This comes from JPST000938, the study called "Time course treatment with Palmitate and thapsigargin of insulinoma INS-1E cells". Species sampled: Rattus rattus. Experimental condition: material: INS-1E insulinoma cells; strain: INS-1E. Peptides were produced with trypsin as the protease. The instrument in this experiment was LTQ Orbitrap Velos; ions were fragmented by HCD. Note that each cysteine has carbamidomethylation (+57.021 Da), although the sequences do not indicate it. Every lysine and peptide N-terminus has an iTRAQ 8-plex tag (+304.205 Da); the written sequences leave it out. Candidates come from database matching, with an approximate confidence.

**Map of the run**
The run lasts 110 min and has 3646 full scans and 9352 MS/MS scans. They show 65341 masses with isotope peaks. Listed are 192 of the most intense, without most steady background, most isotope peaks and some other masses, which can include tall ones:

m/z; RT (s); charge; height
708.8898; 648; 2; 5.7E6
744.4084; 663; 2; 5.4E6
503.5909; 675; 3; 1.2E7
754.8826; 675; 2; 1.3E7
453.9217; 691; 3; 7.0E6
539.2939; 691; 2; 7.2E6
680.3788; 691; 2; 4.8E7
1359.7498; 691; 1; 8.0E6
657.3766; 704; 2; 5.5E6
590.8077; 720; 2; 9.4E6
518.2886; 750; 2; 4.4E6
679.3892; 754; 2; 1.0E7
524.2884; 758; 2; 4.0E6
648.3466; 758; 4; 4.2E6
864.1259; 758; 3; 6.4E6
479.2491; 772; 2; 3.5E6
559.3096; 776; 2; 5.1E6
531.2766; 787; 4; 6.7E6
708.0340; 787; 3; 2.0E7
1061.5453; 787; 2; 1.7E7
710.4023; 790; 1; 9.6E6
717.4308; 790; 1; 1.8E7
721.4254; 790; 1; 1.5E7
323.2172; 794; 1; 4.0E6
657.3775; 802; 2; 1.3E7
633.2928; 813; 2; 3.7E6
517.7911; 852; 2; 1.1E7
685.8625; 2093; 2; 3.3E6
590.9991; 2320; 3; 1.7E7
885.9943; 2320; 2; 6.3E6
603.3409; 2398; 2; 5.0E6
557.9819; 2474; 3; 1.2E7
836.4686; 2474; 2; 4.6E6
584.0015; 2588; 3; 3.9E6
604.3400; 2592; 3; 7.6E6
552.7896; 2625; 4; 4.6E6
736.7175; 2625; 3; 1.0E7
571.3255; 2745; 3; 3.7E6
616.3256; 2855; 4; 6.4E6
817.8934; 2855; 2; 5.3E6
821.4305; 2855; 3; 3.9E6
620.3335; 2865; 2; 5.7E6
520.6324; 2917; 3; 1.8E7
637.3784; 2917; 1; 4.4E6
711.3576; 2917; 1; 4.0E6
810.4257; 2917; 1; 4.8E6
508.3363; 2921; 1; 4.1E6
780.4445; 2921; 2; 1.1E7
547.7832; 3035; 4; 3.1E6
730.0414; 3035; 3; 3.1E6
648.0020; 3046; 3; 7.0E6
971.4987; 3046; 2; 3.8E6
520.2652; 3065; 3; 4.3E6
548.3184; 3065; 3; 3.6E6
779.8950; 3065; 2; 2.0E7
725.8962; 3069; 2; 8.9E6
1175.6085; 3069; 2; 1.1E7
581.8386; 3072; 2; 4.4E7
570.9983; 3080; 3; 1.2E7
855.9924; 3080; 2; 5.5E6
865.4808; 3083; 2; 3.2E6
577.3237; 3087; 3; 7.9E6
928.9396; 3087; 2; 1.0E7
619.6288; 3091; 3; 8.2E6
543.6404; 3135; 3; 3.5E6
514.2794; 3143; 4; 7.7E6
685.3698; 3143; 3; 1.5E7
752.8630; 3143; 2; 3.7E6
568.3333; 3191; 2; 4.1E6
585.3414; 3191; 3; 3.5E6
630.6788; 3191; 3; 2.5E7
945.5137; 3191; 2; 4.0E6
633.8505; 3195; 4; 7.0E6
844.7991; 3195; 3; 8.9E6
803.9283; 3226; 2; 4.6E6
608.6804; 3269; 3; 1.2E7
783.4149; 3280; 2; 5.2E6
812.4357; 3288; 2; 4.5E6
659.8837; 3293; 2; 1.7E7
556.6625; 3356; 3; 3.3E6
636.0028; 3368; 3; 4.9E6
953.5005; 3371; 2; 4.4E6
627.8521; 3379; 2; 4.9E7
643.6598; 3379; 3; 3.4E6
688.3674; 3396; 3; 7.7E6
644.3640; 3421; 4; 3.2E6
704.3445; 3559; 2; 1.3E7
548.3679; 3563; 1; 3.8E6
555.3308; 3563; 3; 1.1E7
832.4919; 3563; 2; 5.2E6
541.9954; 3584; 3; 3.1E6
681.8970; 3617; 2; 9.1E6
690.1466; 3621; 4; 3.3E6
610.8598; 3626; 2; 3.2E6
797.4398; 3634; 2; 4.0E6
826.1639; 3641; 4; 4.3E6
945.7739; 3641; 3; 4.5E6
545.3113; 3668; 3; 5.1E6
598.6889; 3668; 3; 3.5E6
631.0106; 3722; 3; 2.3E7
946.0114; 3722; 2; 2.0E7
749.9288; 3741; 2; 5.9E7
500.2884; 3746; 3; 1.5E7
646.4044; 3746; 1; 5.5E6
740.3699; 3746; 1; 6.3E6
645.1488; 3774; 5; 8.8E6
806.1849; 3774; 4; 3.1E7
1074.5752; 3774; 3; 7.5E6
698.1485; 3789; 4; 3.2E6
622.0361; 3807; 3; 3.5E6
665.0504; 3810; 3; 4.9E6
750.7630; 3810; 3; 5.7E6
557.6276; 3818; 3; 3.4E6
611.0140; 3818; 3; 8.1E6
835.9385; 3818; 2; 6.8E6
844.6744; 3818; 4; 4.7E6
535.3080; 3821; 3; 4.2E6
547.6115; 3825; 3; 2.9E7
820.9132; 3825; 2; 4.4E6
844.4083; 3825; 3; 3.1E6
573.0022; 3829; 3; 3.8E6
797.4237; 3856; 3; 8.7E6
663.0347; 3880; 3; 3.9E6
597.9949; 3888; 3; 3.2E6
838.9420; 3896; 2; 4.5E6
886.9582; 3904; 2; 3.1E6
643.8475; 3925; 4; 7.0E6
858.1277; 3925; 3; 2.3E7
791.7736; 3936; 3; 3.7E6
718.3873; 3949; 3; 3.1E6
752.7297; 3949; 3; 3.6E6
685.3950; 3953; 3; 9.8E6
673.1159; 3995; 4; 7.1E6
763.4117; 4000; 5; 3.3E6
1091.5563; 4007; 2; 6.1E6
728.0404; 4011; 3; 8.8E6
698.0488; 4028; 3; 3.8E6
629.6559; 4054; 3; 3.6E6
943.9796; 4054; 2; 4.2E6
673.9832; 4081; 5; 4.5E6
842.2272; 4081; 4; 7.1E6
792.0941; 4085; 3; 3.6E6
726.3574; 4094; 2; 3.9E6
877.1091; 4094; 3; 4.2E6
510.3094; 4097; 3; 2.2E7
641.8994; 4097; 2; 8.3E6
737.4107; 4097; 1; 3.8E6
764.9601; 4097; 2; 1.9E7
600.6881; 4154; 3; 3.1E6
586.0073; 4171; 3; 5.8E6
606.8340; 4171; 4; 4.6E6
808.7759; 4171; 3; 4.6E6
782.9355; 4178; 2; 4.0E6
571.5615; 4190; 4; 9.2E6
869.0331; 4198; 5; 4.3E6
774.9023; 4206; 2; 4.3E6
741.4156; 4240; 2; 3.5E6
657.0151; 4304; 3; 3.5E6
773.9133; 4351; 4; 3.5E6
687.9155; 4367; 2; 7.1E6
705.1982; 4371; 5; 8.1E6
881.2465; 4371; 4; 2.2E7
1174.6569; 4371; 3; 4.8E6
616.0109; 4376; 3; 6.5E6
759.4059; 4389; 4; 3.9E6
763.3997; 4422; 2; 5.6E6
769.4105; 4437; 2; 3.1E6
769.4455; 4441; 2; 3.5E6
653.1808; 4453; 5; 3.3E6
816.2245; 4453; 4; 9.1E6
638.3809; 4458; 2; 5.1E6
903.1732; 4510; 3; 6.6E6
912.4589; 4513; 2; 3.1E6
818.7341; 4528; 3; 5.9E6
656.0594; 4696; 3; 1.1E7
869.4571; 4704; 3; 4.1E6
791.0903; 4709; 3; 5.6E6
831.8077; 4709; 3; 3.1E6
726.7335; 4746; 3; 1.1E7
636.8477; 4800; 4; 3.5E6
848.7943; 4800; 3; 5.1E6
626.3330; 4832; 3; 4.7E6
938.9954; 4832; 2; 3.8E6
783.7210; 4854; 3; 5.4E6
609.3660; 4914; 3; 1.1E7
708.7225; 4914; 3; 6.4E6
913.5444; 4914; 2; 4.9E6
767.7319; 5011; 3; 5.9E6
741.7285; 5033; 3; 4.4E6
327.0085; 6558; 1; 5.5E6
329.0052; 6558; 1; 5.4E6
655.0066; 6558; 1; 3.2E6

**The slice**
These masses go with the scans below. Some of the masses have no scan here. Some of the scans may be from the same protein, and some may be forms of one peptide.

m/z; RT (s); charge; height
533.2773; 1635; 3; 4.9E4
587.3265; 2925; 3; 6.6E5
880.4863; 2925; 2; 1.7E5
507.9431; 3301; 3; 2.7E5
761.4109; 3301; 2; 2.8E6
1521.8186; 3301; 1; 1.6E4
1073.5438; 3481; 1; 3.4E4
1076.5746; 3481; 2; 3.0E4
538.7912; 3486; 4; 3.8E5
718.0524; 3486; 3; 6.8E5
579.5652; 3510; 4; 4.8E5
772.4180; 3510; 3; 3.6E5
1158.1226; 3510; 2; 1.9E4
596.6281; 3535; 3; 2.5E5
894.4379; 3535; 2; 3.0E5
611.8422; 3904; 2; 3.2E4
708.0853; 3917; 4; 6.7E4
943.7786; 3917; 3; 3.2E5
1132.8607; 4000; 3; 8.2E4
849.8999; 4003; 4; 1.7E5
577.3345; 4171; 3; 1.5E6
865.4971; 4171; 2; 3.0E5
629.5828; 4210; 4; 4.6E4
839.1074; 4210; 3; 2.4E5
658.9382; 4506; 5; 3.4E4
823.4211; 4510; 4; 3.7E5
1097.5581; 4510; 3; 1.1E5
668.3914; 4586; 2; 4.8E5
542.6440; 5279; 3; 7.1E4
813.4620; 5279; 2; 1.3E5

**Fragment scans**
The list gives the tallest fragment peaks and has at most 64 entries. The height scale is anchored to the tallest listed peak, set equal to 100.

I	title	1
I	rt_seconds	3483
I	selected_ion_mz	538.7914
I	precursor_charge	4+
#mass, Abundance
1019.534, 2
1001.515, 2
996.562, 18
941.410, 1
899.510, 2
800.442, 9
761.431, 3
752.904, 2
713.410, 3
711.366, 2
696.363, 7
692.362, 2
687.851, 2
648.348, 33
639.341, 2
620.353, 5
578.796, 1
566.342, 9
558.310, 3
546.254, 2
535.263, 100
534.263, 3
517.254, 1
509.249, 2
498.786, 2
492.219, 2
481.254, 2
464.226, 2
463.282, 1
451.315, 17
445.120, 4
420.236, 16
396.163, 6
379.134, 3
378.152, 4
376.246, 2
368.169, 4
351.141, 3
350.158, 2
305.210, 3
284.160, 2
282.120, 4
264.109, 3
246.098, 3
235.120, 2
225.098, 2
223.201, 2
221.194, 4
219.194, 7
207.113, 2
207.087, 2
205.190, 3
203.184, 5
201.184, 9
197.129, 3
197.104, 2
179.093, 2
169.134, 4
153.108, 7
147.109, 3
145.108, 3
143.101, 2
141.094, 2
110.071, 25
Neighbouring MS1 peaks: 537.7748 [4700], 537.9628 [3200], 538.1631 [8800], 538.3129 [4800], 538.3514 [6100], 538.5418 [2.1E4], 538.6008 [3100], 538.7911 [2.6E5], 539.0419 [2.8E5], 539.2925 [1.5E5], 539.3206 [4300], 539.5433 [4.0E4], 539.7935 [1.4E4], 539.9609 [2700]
Fragment annotation: y1 (451.315), y2 (566.342), y3 (713.410), y4 (800.442), y5 (899.510), y6 (996.562), y6^2 (498.786), y9^2 (639.341), y10^2 (696.363), y11^2 (752.904), b1 (420.236), b2 (535.263), b3 (648.348), b4 (761.431), b7 (1019.534), b8^2 (578.796), y7-H2O^2 (558.310), y10-NH3^2 (687.851), b2-H2O (517.254), b7-H2O (1001.515), b11-H2O^2 (711.366), a3 (620.353), int(PV-CO) (169.134), int(SH-CO) (197.104), int(PV) (197.129), int(SH-H2O) (207.087), int(SH) (225.098), int(HP) (235.120), int(GSH-H2O) (264.109), int(GSH) (282.120), int(PVS) (284.160), int(NGSH) (396.163), int(PVSFD) (546.254), Imm-H (110.071), whole tag (305.210)
Candidate: DDILNGSHPVSFDK
Chance of being right: 0.99

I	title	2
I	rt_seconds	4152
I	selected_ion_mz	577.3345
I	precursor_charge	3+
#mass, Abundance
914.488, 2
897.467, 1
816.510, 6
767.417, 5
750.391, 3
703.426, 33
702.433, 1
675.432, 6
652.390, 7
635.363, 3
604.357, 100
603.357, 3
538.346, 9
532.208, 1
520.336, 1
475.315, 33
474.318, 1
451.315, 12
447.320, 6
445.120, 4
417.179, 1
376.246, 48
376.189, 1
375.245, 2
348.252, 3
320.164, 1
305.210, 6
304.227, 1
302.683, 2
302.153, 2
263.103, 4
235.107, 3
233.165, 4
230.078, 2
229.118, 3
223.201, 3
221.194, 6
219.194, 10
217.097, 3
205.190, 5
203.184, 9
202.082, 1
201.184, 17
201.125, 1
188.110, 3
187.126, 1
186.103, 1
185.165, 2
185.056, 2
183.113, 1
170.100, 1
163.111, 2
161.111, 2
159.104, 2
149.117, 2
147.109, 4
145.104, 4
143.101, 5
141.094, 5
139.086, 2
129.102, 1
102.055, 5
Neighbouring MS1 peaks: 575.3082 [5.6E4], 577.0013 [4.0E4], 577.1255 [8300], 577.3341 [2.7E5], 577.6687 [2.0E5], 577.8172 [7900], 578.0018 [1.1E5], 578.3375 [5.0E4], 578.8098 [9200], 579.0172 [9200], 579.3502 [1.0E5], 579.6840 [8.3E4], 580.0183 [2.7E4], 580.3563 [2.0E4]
Fragment annotation: y1 (451.315), y2 (538.346), y3 (652.390), y4 (767.417), y5 (914.488), b1 (376.246), b2 (475.315), b3 (604.357), b4 (703.426), b5 (816.510), y2-H2O (520.336), y3-NH3 (635.363), y4-NH3 (750.391), a1 (348.252), a2 (447.320), a4 (675.432), int(VE-CO) (201.125), int(NS) (202.082), int(VE) (229.118), int(DN) (230.078), int(FD-CO) (235.107), int(FD) (263.103), int(LFD) (376.189), Imm-E (102.055), whole tag (305.210)
Candidate: AVEVLFDNSK
Chance of being right: 0.99

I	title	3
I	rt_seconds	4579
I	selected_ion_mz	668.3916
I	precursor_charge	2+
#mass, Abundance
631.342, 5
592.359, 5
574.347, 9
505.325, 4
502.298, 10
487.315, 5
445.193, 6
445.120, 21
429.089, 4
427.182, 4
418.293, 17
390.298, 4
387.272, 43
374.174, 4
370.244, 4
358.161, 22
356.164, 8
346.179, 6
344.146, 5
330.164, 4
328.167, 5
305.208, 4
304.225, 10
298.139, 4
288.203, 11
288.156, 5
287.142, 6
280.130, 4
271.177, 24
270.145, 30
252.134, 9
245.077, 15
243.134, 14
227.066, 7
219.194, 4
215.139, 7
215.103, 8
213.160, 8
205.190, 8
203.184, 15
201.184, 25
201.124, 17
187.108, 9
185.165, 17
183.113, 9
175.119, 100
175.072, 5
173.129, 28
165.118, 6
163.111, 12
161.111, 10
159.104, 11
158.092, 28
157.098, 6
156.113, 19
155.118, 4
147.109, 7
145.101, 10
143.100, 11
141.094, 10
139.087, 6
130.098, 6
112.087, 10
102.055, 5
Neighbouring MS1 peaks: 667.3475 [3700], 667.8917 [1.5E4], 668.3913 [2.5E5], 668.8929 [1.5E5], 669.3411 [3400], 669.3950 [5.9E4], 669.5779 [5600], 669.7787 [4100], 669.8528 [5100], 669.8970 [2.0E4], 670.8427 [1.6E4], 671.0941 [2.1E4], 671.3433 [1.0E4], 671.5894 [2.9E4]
Fragment annotation: y1 (175.119), y2 (288.203), y3 (387.272), y4 (502.298), y5 (631.342), b1 (418.293), b2 (505.325), b3 (592.359), y1-NH3 (158.092), y2-NH3 (271.177), y3-NH3 (370.244), b2-H2O (487.315), b3-H2O (574.347), a1 (390.298), int(SSL-H2O) (270.145), int(SSL) (288.156), int(SLE) (330.164), int(EDV) (344.146), int(LED) (358.161), int(SLED) (445.193), Imm-E (102.055), Imm-R-NH3 (112.087), whole tag (305.208)
Candidate: LSSLEDVLR
Chance of being right: 0.99

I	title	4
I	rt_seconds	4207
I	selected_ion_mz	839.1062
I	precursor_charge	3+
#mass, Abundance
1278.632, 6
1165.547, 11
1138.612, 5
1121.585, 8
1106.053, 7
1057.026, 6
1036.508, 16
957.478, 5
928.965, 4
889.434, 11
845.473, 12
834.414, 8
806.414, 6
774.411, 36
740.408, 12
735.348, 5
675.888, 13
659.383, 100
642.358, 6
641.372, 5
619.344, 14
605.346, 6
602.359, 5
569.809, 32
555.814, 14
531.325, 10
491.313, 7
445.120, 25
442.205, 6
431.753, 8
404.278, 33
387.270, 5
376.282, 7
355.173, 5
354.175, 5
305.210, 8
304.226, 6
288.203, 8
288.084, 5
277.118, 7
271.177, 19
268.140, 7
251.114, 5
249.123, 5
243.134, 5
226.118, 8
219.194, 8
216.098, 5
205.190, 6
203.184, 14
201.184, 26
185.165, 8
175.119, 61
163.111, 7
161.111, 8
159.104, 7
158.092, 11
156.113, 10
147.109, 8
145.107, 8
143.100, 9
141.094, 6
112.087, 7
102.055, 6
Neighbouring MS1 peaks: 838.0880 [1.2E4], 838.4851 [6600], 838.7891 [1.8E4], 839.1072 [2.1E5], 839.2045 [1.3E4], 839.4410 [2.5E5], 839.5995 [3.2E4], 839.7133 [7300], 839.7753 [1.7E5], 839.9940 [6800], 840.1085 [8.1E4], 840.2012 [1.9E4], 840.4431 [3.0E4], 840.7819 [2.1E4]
Fragment annotation: y1 (175.119), y2 (288.203), y3 (387.270), y5 (531.325), y6 (602.359), y7 (659.383), y8 (774.411), y9 (889.434), y10 (1036.508), y11 (1165.547), y12 (1278.632), b1 (404.278), b2 (491.313), b5^2 (431.753), b7 (1138.612), b7^2 (569.809), b8^2 (619.344), b9^2 (675.888), b10^2 (740.408), b13^2 (928.965), b14^2 (957.478), y1-NH3 (158.092), y2-NH3 (271.177), y7-H2O (641.372), y7-NH3 (642.358), b5-NH3 (845.473), b7-NH3 (1121.585), b18-NH3^2 (1106.053), a1 (376.282), int(SQ) (216.098), int(IE) (243.134), int(FE-CO) (249.123), int(FE) (277.118), int(DDG) (288.084), Imm-E (102.055), Imm-R-NH3 (112.087), whole tag (305.210)
Candidate: VSSQRFEVIEFDDGAGSVLR
Chance of being right: 0.99

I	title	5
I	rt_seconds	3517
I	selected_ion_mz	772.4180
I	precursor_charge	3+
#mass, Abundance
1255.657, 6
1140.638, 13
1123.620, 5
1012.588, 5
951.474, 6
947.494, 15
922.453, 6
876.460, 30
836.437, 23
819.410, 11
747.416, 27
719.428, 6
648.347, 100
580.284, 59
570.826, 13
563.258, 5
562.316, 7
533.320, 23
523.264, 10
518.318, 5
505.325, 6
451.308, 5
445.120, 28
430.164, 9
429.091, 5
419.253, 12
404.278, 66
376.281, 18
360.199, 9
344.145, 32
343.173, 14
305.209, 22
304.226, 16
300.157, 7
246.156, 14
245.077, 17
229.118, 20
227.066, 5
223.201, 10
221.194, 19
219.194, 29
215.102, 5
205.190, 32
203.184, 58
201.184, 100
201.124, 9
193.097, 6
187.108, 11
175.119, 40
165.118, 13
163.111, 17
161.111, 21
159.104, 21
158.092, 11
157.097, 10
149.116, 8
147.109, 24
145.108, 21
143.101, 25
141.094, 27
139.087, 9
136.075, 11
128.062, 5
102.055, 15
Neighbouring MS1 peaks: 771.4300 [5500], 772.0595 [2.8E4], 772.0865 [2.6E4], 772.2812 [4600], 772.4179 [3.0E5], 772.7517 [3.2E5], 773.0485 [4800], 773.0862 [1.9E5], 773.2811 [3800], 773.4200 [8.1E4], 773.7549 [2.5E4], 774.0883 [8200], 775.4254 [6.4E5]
Fragment annotation: y1 (175.119), y2 (246.156), y3 (360.199), y4 (523.264), y5 (580.284), y6 (1012.588), y7 (1140.638), y7^2 (570.826), y8 (1255.657), b1 (404.278), b2 (533.320), b3 (648.347), b4 (747.416), b5 (876.460), b6 (947.494), y1-NH3 (158.092), y3-NH3 (343.173), y5-NH3 (563.258), y7-NH3 (1123.620), y7-NH3^2 (562.316), a1 (376.281), a2 (505.325), a4 (719.428), int(DV-CO) (187.108), int(VE-CO) (201.124), int(DV) (215.102), int(ED-H2O) (227.066), int(VE) (229.118), int(ED) (245.077), int(VEA) (300.157), int(EDV) (344.145), Imm-E (102.055), Imm-Y (136.075), whole tag (305.209)
Candidate: VEDVEALDQKGYNAR
Chance of being right: 0.99

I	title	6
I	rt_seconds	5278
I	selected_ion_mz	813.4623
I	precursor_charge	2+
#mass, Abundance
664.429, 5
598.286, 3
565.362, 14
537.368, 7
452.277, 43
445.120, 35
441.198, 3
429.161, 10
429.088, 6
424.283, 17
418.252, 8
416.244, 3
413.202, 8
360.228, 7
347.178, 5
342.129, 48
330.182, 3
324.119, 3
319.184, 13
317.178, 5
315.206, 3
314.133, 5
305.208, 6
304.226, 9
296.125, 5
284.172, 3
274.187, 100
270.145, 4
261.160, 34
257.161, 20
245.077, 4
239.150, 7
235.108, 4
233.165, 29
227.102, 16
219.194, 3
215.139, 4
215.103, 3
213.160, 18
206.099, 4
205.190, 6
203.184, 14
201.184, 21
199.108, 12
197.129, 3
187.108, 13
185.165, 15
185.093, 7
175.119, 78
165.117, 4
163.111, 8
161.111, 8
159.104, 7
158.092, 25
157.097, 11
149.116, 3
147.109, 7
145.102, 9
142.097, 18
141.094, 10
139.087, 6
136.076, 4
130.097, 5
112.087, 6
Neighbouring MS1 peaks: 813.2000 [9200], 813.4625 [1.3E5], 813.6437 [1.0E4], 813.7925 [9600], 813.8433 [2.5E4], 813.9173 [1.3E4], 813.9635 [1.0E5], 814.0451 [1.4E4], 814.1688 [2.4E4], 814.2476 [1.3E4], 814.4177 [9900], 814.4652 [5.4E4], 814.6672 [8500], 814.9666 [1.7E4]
Fragment annotation: y1 (175.119), y2 (274.187), b1 (452.277), b2 (565.362), b3 (664.429), y1-NH3 (158.092), y2-NH3 (257.161), y5-NH3 (598.286), a1 (424.283), a2 (537.368), int(SPE-H2O) (296.125), int(SPE) (314.133), int(PED-H2O) (324.119), int(PED) (342.129), int(VLF) (360.228), int(SPED) (429.161), int(PEDV) (441.198), Imm-R-NH3 (112.087), whole tag (305.208)
Candidate: FLVLFSPEDVR
Chance of being right: 0.99

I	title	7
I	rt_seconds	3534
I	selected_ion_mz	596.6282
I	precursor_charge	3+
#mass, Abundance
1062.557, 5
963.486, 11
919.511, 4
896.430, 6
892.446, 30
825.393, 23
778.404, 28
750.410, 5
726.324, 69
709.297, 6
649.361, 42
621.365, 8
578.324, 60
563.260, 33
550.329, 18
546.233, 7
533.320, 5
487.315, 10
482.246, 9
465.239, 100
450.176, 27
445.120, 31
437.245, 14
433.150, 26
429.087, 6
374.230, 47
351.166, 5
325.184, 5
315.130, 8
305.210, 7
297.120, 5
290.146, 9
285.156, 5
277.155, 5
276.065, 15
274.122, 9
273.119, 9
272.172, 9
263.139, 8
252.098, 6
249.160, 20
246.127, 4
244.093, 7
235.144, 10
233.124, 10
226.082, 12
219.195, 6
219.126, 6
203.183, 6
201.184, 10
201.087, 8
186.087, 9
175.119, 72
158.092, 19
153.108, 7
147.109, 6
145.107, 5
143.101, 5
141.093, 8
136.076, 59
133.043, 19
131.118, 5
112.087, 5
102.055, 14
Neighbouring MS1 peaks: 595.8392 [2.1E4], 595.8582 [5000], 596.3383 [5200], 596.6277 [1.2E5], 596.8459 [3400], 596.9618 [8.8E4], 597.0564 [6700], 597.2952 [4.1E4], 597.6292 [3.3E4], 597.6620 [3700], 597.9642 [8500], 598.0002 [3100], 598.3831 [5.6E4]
Fragment annotation: y1 (175.119), y2 (290.146), y3 (450.176), y4 (563.260), y5 (726.324), y6 (825.393), y7 (896.430), b1 (465.239), b2 (578.324), b3 (649.361), b4 (778.404), b5 (892.446), b6 (963.486), b7 (1062.557), y1-NH3 (158.092), y2-NH3 (273.119), y3-NH3 (433.150), y4-NH3 (546.233), y5-NH3 (709.297), a1 (437.245), a2 (550.329), a3 (621.365), a4 (750.410), int(NA) (186.087), int(AE) (201.087), int(EN-H2O) (226.082), int(VY-CO) (235.144), int(EN) (244.093), int(LC-CO) (246.127), int(YL-CO) (249.160), int(VY) (263.139), int(LC) (274.122), int(CD) (276.065), int(YL) (277.155), int(NAV) (285.156), int(AEN-H2O) (297.120), int(AEN) (315.130), Imm-E (102.055), Imm-R-NH3 (112.087), Imm-C(cam) (133.043), Imm-Y (136.076), whole tag (305.210)
Candidate: CLAENAVYLCDR
Chance of being right: 0.99

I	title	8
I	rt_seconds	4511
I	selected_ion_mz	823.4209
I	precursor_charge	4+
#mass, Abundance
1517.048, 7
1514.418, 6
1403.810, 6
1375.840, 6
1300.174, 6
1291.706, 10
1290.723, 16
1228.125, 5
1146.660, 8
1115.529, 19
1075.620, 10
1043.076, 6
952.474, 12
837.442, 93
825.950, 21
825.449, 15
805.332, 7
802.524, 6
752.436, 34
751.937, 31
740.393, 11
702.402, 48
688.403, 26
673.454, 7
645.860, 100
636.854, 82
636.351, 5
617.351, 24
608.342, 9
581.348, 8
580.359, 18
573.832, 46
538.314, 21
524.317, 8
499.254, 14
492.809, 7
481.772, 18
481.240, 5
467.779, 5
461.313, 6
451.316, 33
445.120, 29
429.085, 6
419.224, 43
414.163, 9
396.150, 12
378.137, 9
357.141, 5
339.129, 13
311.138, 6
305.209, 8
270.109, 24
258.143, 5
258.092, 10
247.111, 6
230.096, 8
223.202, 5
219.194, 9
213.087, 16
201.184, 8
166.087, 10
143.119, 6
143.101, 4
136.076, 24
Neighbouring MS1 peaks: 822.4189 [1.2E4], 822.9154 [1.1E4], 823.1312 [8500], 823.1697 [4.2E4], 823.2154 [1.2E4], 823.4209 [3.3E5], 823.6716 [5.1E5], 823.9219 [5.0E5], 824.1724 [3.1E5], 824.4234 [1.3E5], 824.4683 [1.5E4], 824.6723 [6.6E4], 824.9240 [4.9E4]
Fragment annotation: y1 (451.316), y2 (580.359), y3 (740.393), y4 (837.442), y4^2 (419.224), y5 (952.474), y6 (1115.529), b1 (461.313), b5^2 (481.772), b6 (1075.620), b6^2 (538.314), b7 (1146.660), b7^2 (573.832), b8^2 (617.351), b9 (1290.723), b9^2 (645.860), b10 (1403.810), b10^2 (702.402), b11^2 (751.937), b12^2 (825.449), b8-H2O^2 (608.342), b9-H2O^2 (636.854), int(PD) (213.087), int(PC-CO) (230.096), int(VM[+15.9949]) (247.111), int(PC) (258.092), int(SGI) (258.143), int(PDG) (270.109), int(PDGS) (357.141), int(PDGSG) (414.163), Imm-Y (136.076), whole tag (305.209), b11^2+i (752.436), b12^2+i (825.950), b9+i (1291.706)
Candidate: RVLECLASGIVM[+15.9949]PDGSGIYDPCEK
Chance of being right: 0.99

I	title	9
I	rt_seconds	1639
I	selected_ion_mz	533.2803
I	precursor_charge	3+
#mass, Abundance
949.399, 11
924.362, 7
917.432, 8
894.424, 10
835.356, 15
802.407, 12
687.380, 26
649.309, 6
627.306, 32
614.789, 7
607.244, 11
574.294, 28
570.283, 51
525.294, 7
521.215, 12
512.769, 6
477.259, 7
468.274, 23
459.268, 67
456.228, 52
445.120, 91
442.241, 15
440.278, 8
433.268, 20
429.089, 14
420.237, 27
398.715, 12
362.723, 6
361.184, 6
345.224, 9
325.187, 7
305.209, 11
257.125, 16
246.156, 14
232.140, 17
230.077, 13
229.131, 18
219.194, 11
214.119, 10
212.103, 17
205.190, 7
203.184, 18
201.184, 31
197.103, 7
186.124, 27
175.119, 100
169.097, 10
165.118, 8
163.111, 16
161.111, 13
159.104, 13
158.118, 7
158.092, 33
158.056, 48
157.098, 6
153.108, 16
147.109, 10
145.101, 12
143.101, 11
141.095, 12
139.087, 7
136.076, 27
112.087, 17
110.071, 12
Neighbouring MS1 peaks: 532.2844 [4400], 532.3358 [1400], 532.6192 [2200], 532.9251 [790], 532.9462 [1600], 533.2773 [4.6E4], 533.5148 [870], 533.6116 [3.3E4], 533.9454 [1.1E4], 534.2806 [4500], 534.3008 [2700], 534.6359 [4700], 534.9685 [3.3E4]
Fragment annotation: y1 (175.119), y2 (246.156), y3 (345.224), y4 (459.268), y5 (574.294), y6 (687.380), y7 (802.407), y8 (917.432), b1 (468.274), b2 (525.294), b4^2 (398.715), b5^2 (456.228), b6^2 (512.769), b7^2 (570.283), b8^2 (627.306), y1-NH3 (158.092), y2-NH3 (229.131), y4-NH3 (442.241), b5-NH3 (894.424), a1 (440.278), int(NV-CO) (186.124), int(NV) (214.119), int(DN) (230.077), Imm-R-NH3 (112.087), Imm-Y (136.076), whole tag (305.209)
Candidate: YGRDDIDNVAR
Chance of being right: 0.99

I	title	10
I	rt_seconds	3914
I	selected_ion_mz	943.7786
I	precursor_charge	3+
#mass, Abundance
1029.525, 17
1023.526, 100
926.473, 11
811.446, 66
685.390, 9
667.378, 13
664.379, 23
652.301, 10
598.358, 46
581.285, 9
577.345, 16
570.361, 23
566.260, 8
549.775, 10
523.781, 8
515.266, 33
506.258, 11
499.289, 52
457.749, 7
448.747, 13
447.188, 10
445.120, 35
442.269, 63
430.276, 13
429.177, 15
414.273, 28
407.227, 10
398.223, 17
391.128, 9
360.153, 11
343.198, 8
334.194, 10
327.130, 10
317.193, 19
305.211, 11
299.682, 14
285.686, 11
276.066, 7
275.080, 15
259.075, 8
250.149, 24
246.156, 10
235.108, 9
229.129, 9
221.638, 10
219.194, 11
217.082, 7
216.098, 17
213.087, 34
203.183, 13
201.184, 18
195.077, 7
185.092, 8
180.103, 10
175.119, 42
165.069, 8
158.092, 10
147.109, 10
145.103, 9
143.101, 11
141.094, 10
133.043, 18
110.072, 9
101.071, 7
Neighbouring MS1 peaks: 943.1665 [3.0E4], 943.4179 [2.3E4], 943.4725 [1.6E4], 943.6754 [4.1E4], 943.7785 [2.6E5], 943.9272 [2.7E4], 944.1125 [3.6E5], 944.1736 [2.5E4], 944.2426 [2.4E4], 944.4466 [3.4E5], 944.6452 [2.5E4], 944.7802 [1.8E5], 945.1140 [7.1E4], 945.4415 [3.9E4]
Fragment annotation: y1 (175.119), y2 (246.156), y3 (317.193), y4 (430.276), y5 (577.345), y6 (664.379), y7 (811.446), y8 (926.473), y9 (1023.526), b1 (442.269), b1^2 (221.638), b2 (499.289), b2^2 (250.149), b3 (598.358), b3^2 (299.682), b4 (685.390), b4^2 (343.198), b5^2 (407.227), b6^2 (457.749), b7 (1029.525), b7^2 (515.266), b9^2 (652.301), y1-NH3 (158.092), y2-NH3 (229.129), b4-H2O (667.378), b4-H2O^2 (334.194), b5-H2O^2 (398.223), b6-H2O^2 (448.747), b7-H2O^2 (506.258), a1 (414.273), a3 (570.361), int(DP-CO) (185.092), int(DP) (213.087), int(SQ) (216.098), int(TD) (217.082), int(FS) (235.108), int(CN) (275.080), int(DC) (276.066), int(PDF) (360.153), int(M[+15.9949]QD) (391.128), int(PDFS) (447.188), Imm-Q (101.071), Imm-H (110.072), Imm-C(cam) (133.043), whole tag (305.211)
Candidate: HGVSQTDCNIM[+15.9949]QDPDFSFLAAR
Chance of being right: 0.99

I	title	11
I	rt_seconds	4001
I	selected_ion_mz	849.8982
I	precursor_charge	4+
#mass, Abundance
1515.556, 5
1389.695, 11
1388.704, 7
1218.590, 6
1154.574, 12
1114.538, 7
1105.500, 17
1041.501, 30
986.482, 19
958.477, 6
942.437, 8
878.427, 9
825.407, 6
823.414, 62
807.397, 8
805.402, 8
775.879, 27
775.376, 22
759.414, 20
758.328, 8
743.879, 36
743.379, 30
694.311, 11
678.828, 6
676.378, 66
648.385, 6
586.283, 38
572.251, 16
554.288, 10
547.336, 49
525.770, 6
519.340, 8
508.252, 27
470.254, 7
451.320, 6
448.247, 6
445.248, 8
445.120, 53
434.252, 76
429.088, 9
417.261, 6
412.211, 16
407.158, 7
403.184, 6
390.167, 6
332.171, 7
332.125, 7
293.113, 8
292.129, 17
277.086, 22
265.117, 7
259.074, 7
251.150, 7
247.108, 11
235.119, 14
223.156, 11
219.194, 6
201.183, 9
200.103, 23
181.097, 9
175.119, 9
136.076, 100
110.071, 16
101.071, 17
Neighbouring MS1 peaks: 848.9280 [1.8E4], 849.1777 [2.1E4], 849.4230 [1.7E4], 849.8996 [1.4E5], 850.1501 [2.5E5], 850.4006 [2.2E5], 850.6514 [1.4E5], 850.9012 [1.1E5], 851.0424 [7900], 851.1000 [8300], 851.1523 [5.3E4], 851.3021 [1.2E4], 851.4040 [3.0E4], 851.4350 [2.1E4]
Fragment annotation: y1 (175.119), y4 (572.251), y8 (942.437), y9 (1105.500), y10 (1218.590), y13^2 (775.376), b1 (434.252), b2 (547.336), b3 (676.378), b4 (823.414), b5 (986.482), b6 (1114.538), y4-CH4SO (508.252), y6-CH4SO (694.311), y7-CH4SO (807.397), y8-CH4SO (878.427), y9-CH4SO (1041.501), y10-CH4SO (1154.574), y12-CH4SO (1388.704), y13-CH4SO^2 (743.379), b4-CH4SO (759.414), b4-H2O (805.402), a2 (519.340), a3 (648.385), a5 (958.477), int(AQ) (200.103), int(HI-CO) (223.156), int(PH) (235.119), int(HI) (251.150), int(EM[+15.9949]-H2O) (259.074), int(YE-CO) (265.117), int(EM[+15.9949]) (277.086), int(YQ) (292.129), int(YE) (293.113), int(PPH) (332.171), int(IEM[+15.9949]) (390.167), int(YEN) (407.158), Imm-Q (101.071), Imm-H (110.071), Imm-Y (136.076), y13-CH4SO^2+i (743.879), y13^2+i (775.879), y12-CH4SO+i (1389.695)
Candidate: EIEM[+15.9949]YQGAAQYENPPHIYALADSM[+15.9949]YR
Chance of being right: 0.99

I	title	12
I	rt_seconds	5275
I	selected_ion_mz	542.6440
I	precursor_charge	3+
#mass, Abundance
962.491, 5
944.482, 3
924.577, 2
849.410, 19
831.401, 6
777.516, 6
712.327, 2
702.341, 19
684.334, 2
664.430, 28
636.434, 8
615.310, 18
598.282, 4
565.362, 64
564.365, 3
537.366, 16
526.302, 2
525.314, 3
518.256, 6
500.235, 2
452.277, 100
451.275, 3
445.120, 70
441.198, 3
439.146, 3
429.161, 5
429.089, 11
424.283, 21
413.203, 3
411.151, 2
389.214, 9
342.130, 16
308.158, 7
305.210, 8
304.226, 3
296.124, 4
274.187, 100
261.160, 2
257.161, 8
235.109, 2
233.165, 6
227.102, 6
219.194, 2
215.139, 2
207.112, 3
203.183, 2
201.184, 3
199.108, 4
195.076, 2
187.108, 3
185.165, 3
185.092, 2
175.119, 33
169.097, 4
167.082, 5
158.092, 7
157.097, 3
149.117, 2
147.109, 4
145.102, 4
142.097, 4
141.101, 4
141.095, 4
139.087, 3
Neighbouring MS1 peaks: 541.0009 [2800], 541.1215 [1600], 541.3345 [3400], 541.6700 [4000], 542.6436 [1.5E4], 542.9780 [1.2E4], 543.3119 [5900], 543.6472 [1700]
Same neutral mass as scan 6, in a different charge state and at about the same time. The peaks in common include scan 6's b1, b2, b3, y1 and y2.
Fragment annotation: y1 (175.119), y2 (274.187), y3 (389.214), y4 (518.256), y5 (615.310), y5^2 (308.158), y6 (702.341), y7 (849.410), y8 (962.491), b1 (452.277), b2 (565.362), b3 (664.430), b4 (777.516), b5 (924.577), y1-NH3 (158.092), y2-NH3 (257.161), y5-NH3 (598.282), y6-H2O (684.334), y7-H2O (831.401), y8-H2O (944.482), a1 (424.283), a2 (537.366), a3 (636.434), int(SP-CO) (157.097), int(SP-H2O) (167.082), int(SP) (185.092), int(PE-CO) (199.108), int(FS-CO) (207.112), int(PE) (227.102), int(LF-CO) (233.165), int(FS) (235.109), int(LF) (261.160), int(PED) (342.130), int(SPED) (429.161), int(PEDV) (441.198), whole tag (305.210)
Candidate: FLVLFSPEDVR
Chance of being right: 0.99

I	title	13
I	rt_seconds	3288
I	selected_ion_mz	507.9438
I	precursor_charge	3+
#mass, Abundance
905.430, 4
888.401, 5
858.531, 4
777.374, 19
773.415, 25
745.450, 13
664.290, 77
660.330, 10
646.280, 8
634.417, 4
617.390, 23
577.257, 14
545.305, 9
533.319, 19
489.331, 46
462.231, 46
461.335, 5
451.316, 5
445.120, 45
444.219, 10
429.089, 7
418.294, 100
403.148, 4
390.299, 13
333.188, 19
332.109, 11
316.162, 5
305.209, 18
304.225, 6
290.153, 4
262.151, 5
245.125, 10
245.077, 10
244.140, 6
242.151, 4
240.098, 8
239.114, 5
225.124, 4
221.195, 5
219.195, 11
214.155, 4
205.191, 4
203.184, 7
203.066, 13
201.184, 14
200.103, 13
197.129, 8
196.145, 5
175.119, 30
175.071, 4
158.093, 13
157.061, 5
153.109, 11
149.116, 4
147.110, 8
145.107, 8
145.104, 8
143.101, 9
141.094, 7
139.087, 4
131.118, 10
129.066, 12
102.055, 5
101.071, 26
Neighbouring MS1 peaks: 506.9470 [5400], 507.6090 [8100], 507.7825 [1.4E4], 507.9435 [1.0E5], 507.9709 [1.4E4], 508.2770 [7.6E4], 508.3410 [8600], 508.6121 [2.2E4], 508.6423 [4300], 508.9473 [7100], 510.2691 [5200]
Fragment annotation: y1 (175.119), y2 (262.151), y3 (333.188), y4 (462.231), y5 (577.257), y6 (664.290), y7 (777.374), y8 (905.430), b1 (418.294), b2 (489.331), b3 (617.390), b4 (745.450), b5 (858.531), y1-NH3 (158.093), y2-H2O (244.140), y2-NH3 (245.125), y3-NH3 (316.162), y4-H2O (444.219), y6-H2O (646.280), y8-NH3 (888.401), a1 (390.299), a2 (461.335), int(SD-CO) (175.071), int(AQ) (200.103), int(SD) (203.066), int(QI-CO) (214.155), int(QI) (242.151), int(DE) (245.077), int(SDE) (332.109), int(SDEA) (403.148), Imm-Q (101.071), Imm-E (102.055), whole tag (305.209)
Candidate: LAQQISDEASR
Chance of being right: 0.99

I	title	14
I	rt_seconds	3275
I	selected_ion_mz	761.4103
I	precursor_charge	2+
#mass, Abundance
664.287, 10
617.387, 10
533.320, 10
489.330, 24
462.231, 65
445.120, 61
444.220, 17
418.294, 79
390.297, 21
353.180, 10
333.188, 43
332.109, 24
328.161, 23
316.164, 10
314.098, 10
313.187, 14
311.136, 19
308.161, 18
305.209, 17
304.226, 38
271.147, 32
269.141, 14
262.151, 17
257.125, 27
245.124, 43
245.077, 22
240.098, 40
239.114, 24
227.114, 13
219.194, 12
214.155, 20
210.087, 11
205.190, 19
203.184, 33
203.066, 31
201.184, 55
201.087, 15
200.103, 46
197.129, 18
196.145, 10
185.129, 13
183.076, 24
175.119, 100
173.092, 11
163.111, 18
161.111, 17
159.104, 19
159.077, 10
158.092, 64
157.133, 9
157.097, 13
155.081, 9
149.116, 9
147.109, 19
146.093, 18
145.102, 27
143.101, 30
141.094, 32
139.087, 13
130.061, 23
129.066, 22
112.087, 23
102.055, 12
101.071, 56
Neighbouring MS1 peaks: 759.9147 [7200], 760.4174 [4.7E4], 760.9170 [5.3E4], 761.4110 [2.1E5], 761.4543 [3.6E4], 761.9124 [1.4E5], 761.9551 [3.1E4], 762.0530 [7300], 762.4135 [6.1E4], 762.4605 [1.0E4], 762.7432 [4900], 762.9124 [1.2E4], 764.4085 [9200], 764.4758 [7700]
Same neutral mass as scan 13, in a different charge state and at about the same time. Shared peaks include scan 13's b1, b2, b3, y1, y2, y3, y4 and y6.
Fragment annotation: y1 (175.119), y2 (262.151), y3 (333.188), y4 (462.231), y6 (664.287), b1 (418.294), b2 (489.330), b3 (617.387), y1-NH3 (158.092), y2-NH3 (245.124), y3-NH3 (316.164), y4-H2O (444.220), a1 (390.297), int(SDE-H2O) (314.098), int(AQQ) (328.161), int(SDE) (332.109), Imm-Q (101.071), Imm-E (102.055), Imm-R-NH3 (112.087), whole tag (305.209)
Candidate: LAQQISDEASR
Chance of being right: 0.99

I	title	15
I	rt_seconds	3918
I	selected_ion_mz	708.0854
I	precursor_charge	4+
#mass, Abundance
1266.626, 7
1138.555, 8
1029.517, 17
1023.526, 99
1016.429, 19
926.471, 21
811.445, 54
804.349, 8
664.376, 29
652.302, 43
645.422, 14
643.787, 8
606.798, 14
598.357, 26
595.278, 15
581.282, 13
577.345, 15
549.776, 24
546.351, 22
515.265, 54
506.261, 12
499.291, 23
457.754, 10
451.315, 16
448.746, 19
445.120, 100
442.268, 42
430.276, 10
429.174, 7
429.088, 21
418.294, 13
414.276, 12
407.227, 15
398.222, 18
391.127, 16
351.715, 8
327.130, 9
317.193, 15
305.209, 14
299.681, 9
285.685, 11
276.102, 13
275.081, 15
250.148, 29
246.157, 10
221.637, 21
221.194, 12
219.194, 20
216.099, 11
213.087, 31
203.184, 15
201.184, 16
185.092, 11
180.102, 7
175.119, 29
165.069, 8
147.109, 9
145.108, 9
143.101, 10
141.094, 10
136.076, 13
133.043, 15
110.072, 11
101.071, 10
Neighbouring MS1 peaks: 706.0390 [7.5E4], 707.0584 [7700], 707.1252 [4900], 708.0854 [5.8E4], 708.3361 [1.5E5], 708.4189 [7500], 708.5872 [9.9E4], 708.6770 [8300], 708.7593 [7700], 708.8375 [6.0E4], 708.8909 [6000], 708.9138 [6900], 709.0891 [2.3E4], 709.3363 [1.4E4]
The same neutral mass as scan 10, in a different charge state and at about the same time. The peaks in common include scan 10's y2, y3, y4, y5, y6, y7, y8 and y9.
Fragment annotation: y1 (175.119), y2 (246.157), y3 (317.193), y4 (430.276), y5 (577.345), y6 (664.376), y7 (811.445), y8 (926.471), y9 (1023.526), y10 (1138.555), y11 (1266.626), b1 (442.268), b1^2 (221.637), b2 (499.291), b2^2 (250.148), b3 (598.357), b3^2 (299.681), b5^2 (407.227), b6^2 (457.754), b7 (1029.517), b7^2 (515.265), b8^2 (595.278), b9^2 (652.302), b5-H2O^2 (398.222), b6-H2O^2 (448.746), b7-H2O^2 (506.261), b9-NH3^2 (643.787), a1 (414.276), int(DP-CO) (185.092), int(DP) (213.087), int(SQ) (216.099), int(CN) (275.081), int(M[+15.9949]Q) (276.102), int(M[+15.9949]QD) (391.127), Imm-Q (101.071), Imm-H (110.072), Imm-C(cam) (133.043), whole tag (305.209)
Candidate: HGVSQTDCNIM[+15.9949]QDPDFSFLAAR
Chance of being right: 0.99

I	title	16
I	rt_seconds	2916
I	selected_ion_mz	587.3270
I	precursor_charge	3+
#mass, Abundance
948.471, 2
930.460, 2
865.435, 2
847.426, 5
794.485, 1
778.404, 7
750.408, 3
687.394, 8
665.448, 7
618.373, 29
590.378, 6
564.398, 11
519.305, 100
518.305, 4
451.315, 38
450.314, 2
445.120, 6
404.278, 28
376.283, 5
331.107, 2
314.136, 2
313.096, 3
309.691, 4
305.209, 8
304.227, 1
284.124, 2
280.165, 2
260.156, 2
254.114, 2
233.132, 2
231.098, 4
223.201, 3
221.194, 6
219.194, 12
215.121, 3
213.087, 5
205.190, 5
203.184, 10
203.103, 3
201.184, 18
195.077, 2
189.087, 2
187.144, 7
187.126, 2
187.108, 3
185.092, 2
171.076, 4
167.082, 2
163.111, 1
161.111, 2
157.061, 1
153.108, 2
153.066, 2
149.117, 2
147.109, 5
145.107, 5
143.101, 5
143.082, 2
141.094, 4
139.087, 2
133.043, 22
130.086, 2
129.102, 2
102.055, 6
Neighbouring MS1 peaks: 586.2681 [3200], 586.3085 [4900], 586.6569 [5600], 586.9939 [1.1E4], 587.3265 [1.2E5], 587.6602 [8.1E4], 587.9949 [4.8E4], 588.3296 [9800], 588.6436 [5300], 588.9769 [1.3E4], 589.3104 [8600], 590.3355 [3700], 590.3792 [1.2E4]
Fragment annotation: y1 (451.315), y2 (564.398), y3 (665.448), y4 (794.485), b1 (404.278), b2 (519.305), b3 (618.373), b4 (778.404), b5 (865.435), b5-H2O (847.426), b6-H2O (948.471), a1 (376.283), a3 (590.378), a4 (750.408), int(ST-H2O) (171.076), int(ST) (189.087), int(TE-CO) (203.103), int(TE-H2O) (213.087), int(TE) (231.098), Imm-E (102.055), Imm-C(cam) (133.043), whole tag (305.209)
Candidate: VDVCSTETLK
Chance of being right: 0.99

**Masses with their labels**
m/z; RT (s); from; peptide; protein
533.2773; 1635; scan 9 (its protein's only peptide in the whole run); YGRDDIDNVAR; Smarca1 (rests on one peptide)
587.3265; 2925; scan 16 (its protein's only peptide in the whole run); VDVCSTETLK; Rprd2 (rests on one peptide)
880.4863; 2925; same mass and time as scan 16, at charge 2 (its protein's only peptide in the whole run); VDVCSTETLK; Rprd2 (rests on one peptide)
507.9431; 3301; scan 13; LAQQISDEASR; Usp9x
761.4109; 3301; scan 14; LAQQISDEASR; Usp9x
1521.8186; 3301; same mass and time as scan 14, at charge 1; LAQQISDEASR; Usp9x
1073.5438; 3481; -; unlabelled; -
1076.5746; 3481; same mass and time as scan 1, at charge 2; DDILNGSHPVSFDK; Tln1
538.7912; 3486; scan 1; DDILNGSHPVSFDK; Tln1
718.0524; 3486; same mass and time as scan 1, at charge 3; DDILNGSHPVSFDK; Tln1
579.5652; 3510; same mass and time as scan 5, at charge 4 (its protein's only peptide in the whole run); VEDVEALDQKGYNAR; Pygb (rests on one peptide)
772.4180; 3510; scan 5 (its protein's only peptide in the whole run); VEDVEALDQKGYNAR; Pygb (rests on one peptide)
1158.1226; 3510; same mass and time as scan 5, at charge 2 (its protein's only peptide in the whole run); VEDVEALDQKGYNAR; Pygb (rests on one peptide)
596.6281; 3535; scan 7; CLAENAVYLCDR; Usp9x
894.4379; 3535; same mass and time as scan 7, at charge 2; CLAENAVYLCDR; Usp9x
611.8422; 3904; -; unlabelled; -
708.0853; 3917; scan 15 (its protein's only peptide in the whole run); HGVSQTDCNIM[+15.9949]QDPDFSFLAAR; Chd8 (rests on one peptide)
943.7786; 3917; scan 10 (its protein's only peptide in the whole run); HGVSQTDCNIM[+15.9949]QDPDFSFLAAR; Chd8 (rests on one peptide)
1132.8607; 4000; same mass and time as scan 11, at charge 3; EIEM[+15.9949]YQGAAQYENPPHIYALADSM[+15.9949]YR; Myo1e
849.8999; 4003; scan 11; EIEM[+15.9949]YQGAAQYENPPHIYALADSM[+15.9949]YR; Myo1e
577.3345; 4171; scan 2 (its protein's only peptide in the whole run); AVEVLFDNSK; Rsl1d1 (rests on one peptide)
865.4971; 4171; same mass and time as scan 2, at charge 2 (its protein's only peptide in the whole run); AVEVLFDNSK; Rsl1d1 (rests on one peptide)
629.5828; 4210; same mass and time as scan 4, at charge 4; VSSQRFEVIEFDDGAGSVLR; Ptprf
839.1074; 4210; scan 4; VSSQRFEVIEFDDGAGSVLR; Ptprf
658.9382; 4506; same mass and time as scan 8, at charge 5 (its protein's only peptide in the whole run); RVLECLASGIVM[+15.9949]PDGSGIYDPCEK; Ilf3 (rests on one peptide)
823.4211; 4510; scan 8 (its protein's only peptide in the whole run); RVLECLASGIVM[+15.9949]PDGSGIYDPCEK; Ilf3 (rests on one peptide)
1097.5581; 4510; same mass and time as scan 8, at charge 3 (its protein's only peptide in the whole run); RVLECLASGIVM[+15.9949]PDGSGIYDPCEK; Ilf3 (rests on one peptide)
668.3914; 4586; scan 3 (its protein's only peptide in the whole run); LSSLEDVLR; Sun1 (rests on one peptide)
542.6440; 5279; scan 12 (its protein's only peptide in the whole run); FLVLFSPEDVR; Parp14 (rests on one peptide)
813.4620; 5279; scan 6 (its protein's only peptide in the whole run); FLVLFSPEDVR; Parp14 (rests on one peptide)

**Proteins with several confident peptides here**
- Scans 7, 13 and 14: 2 peptides of ubiquitinyl hydrolase 1 (Usp9x, A0A0G2K2C7, Rattus norvegicus). These scans cover residues 688-699 and 1226-1236 of its 2559 residues.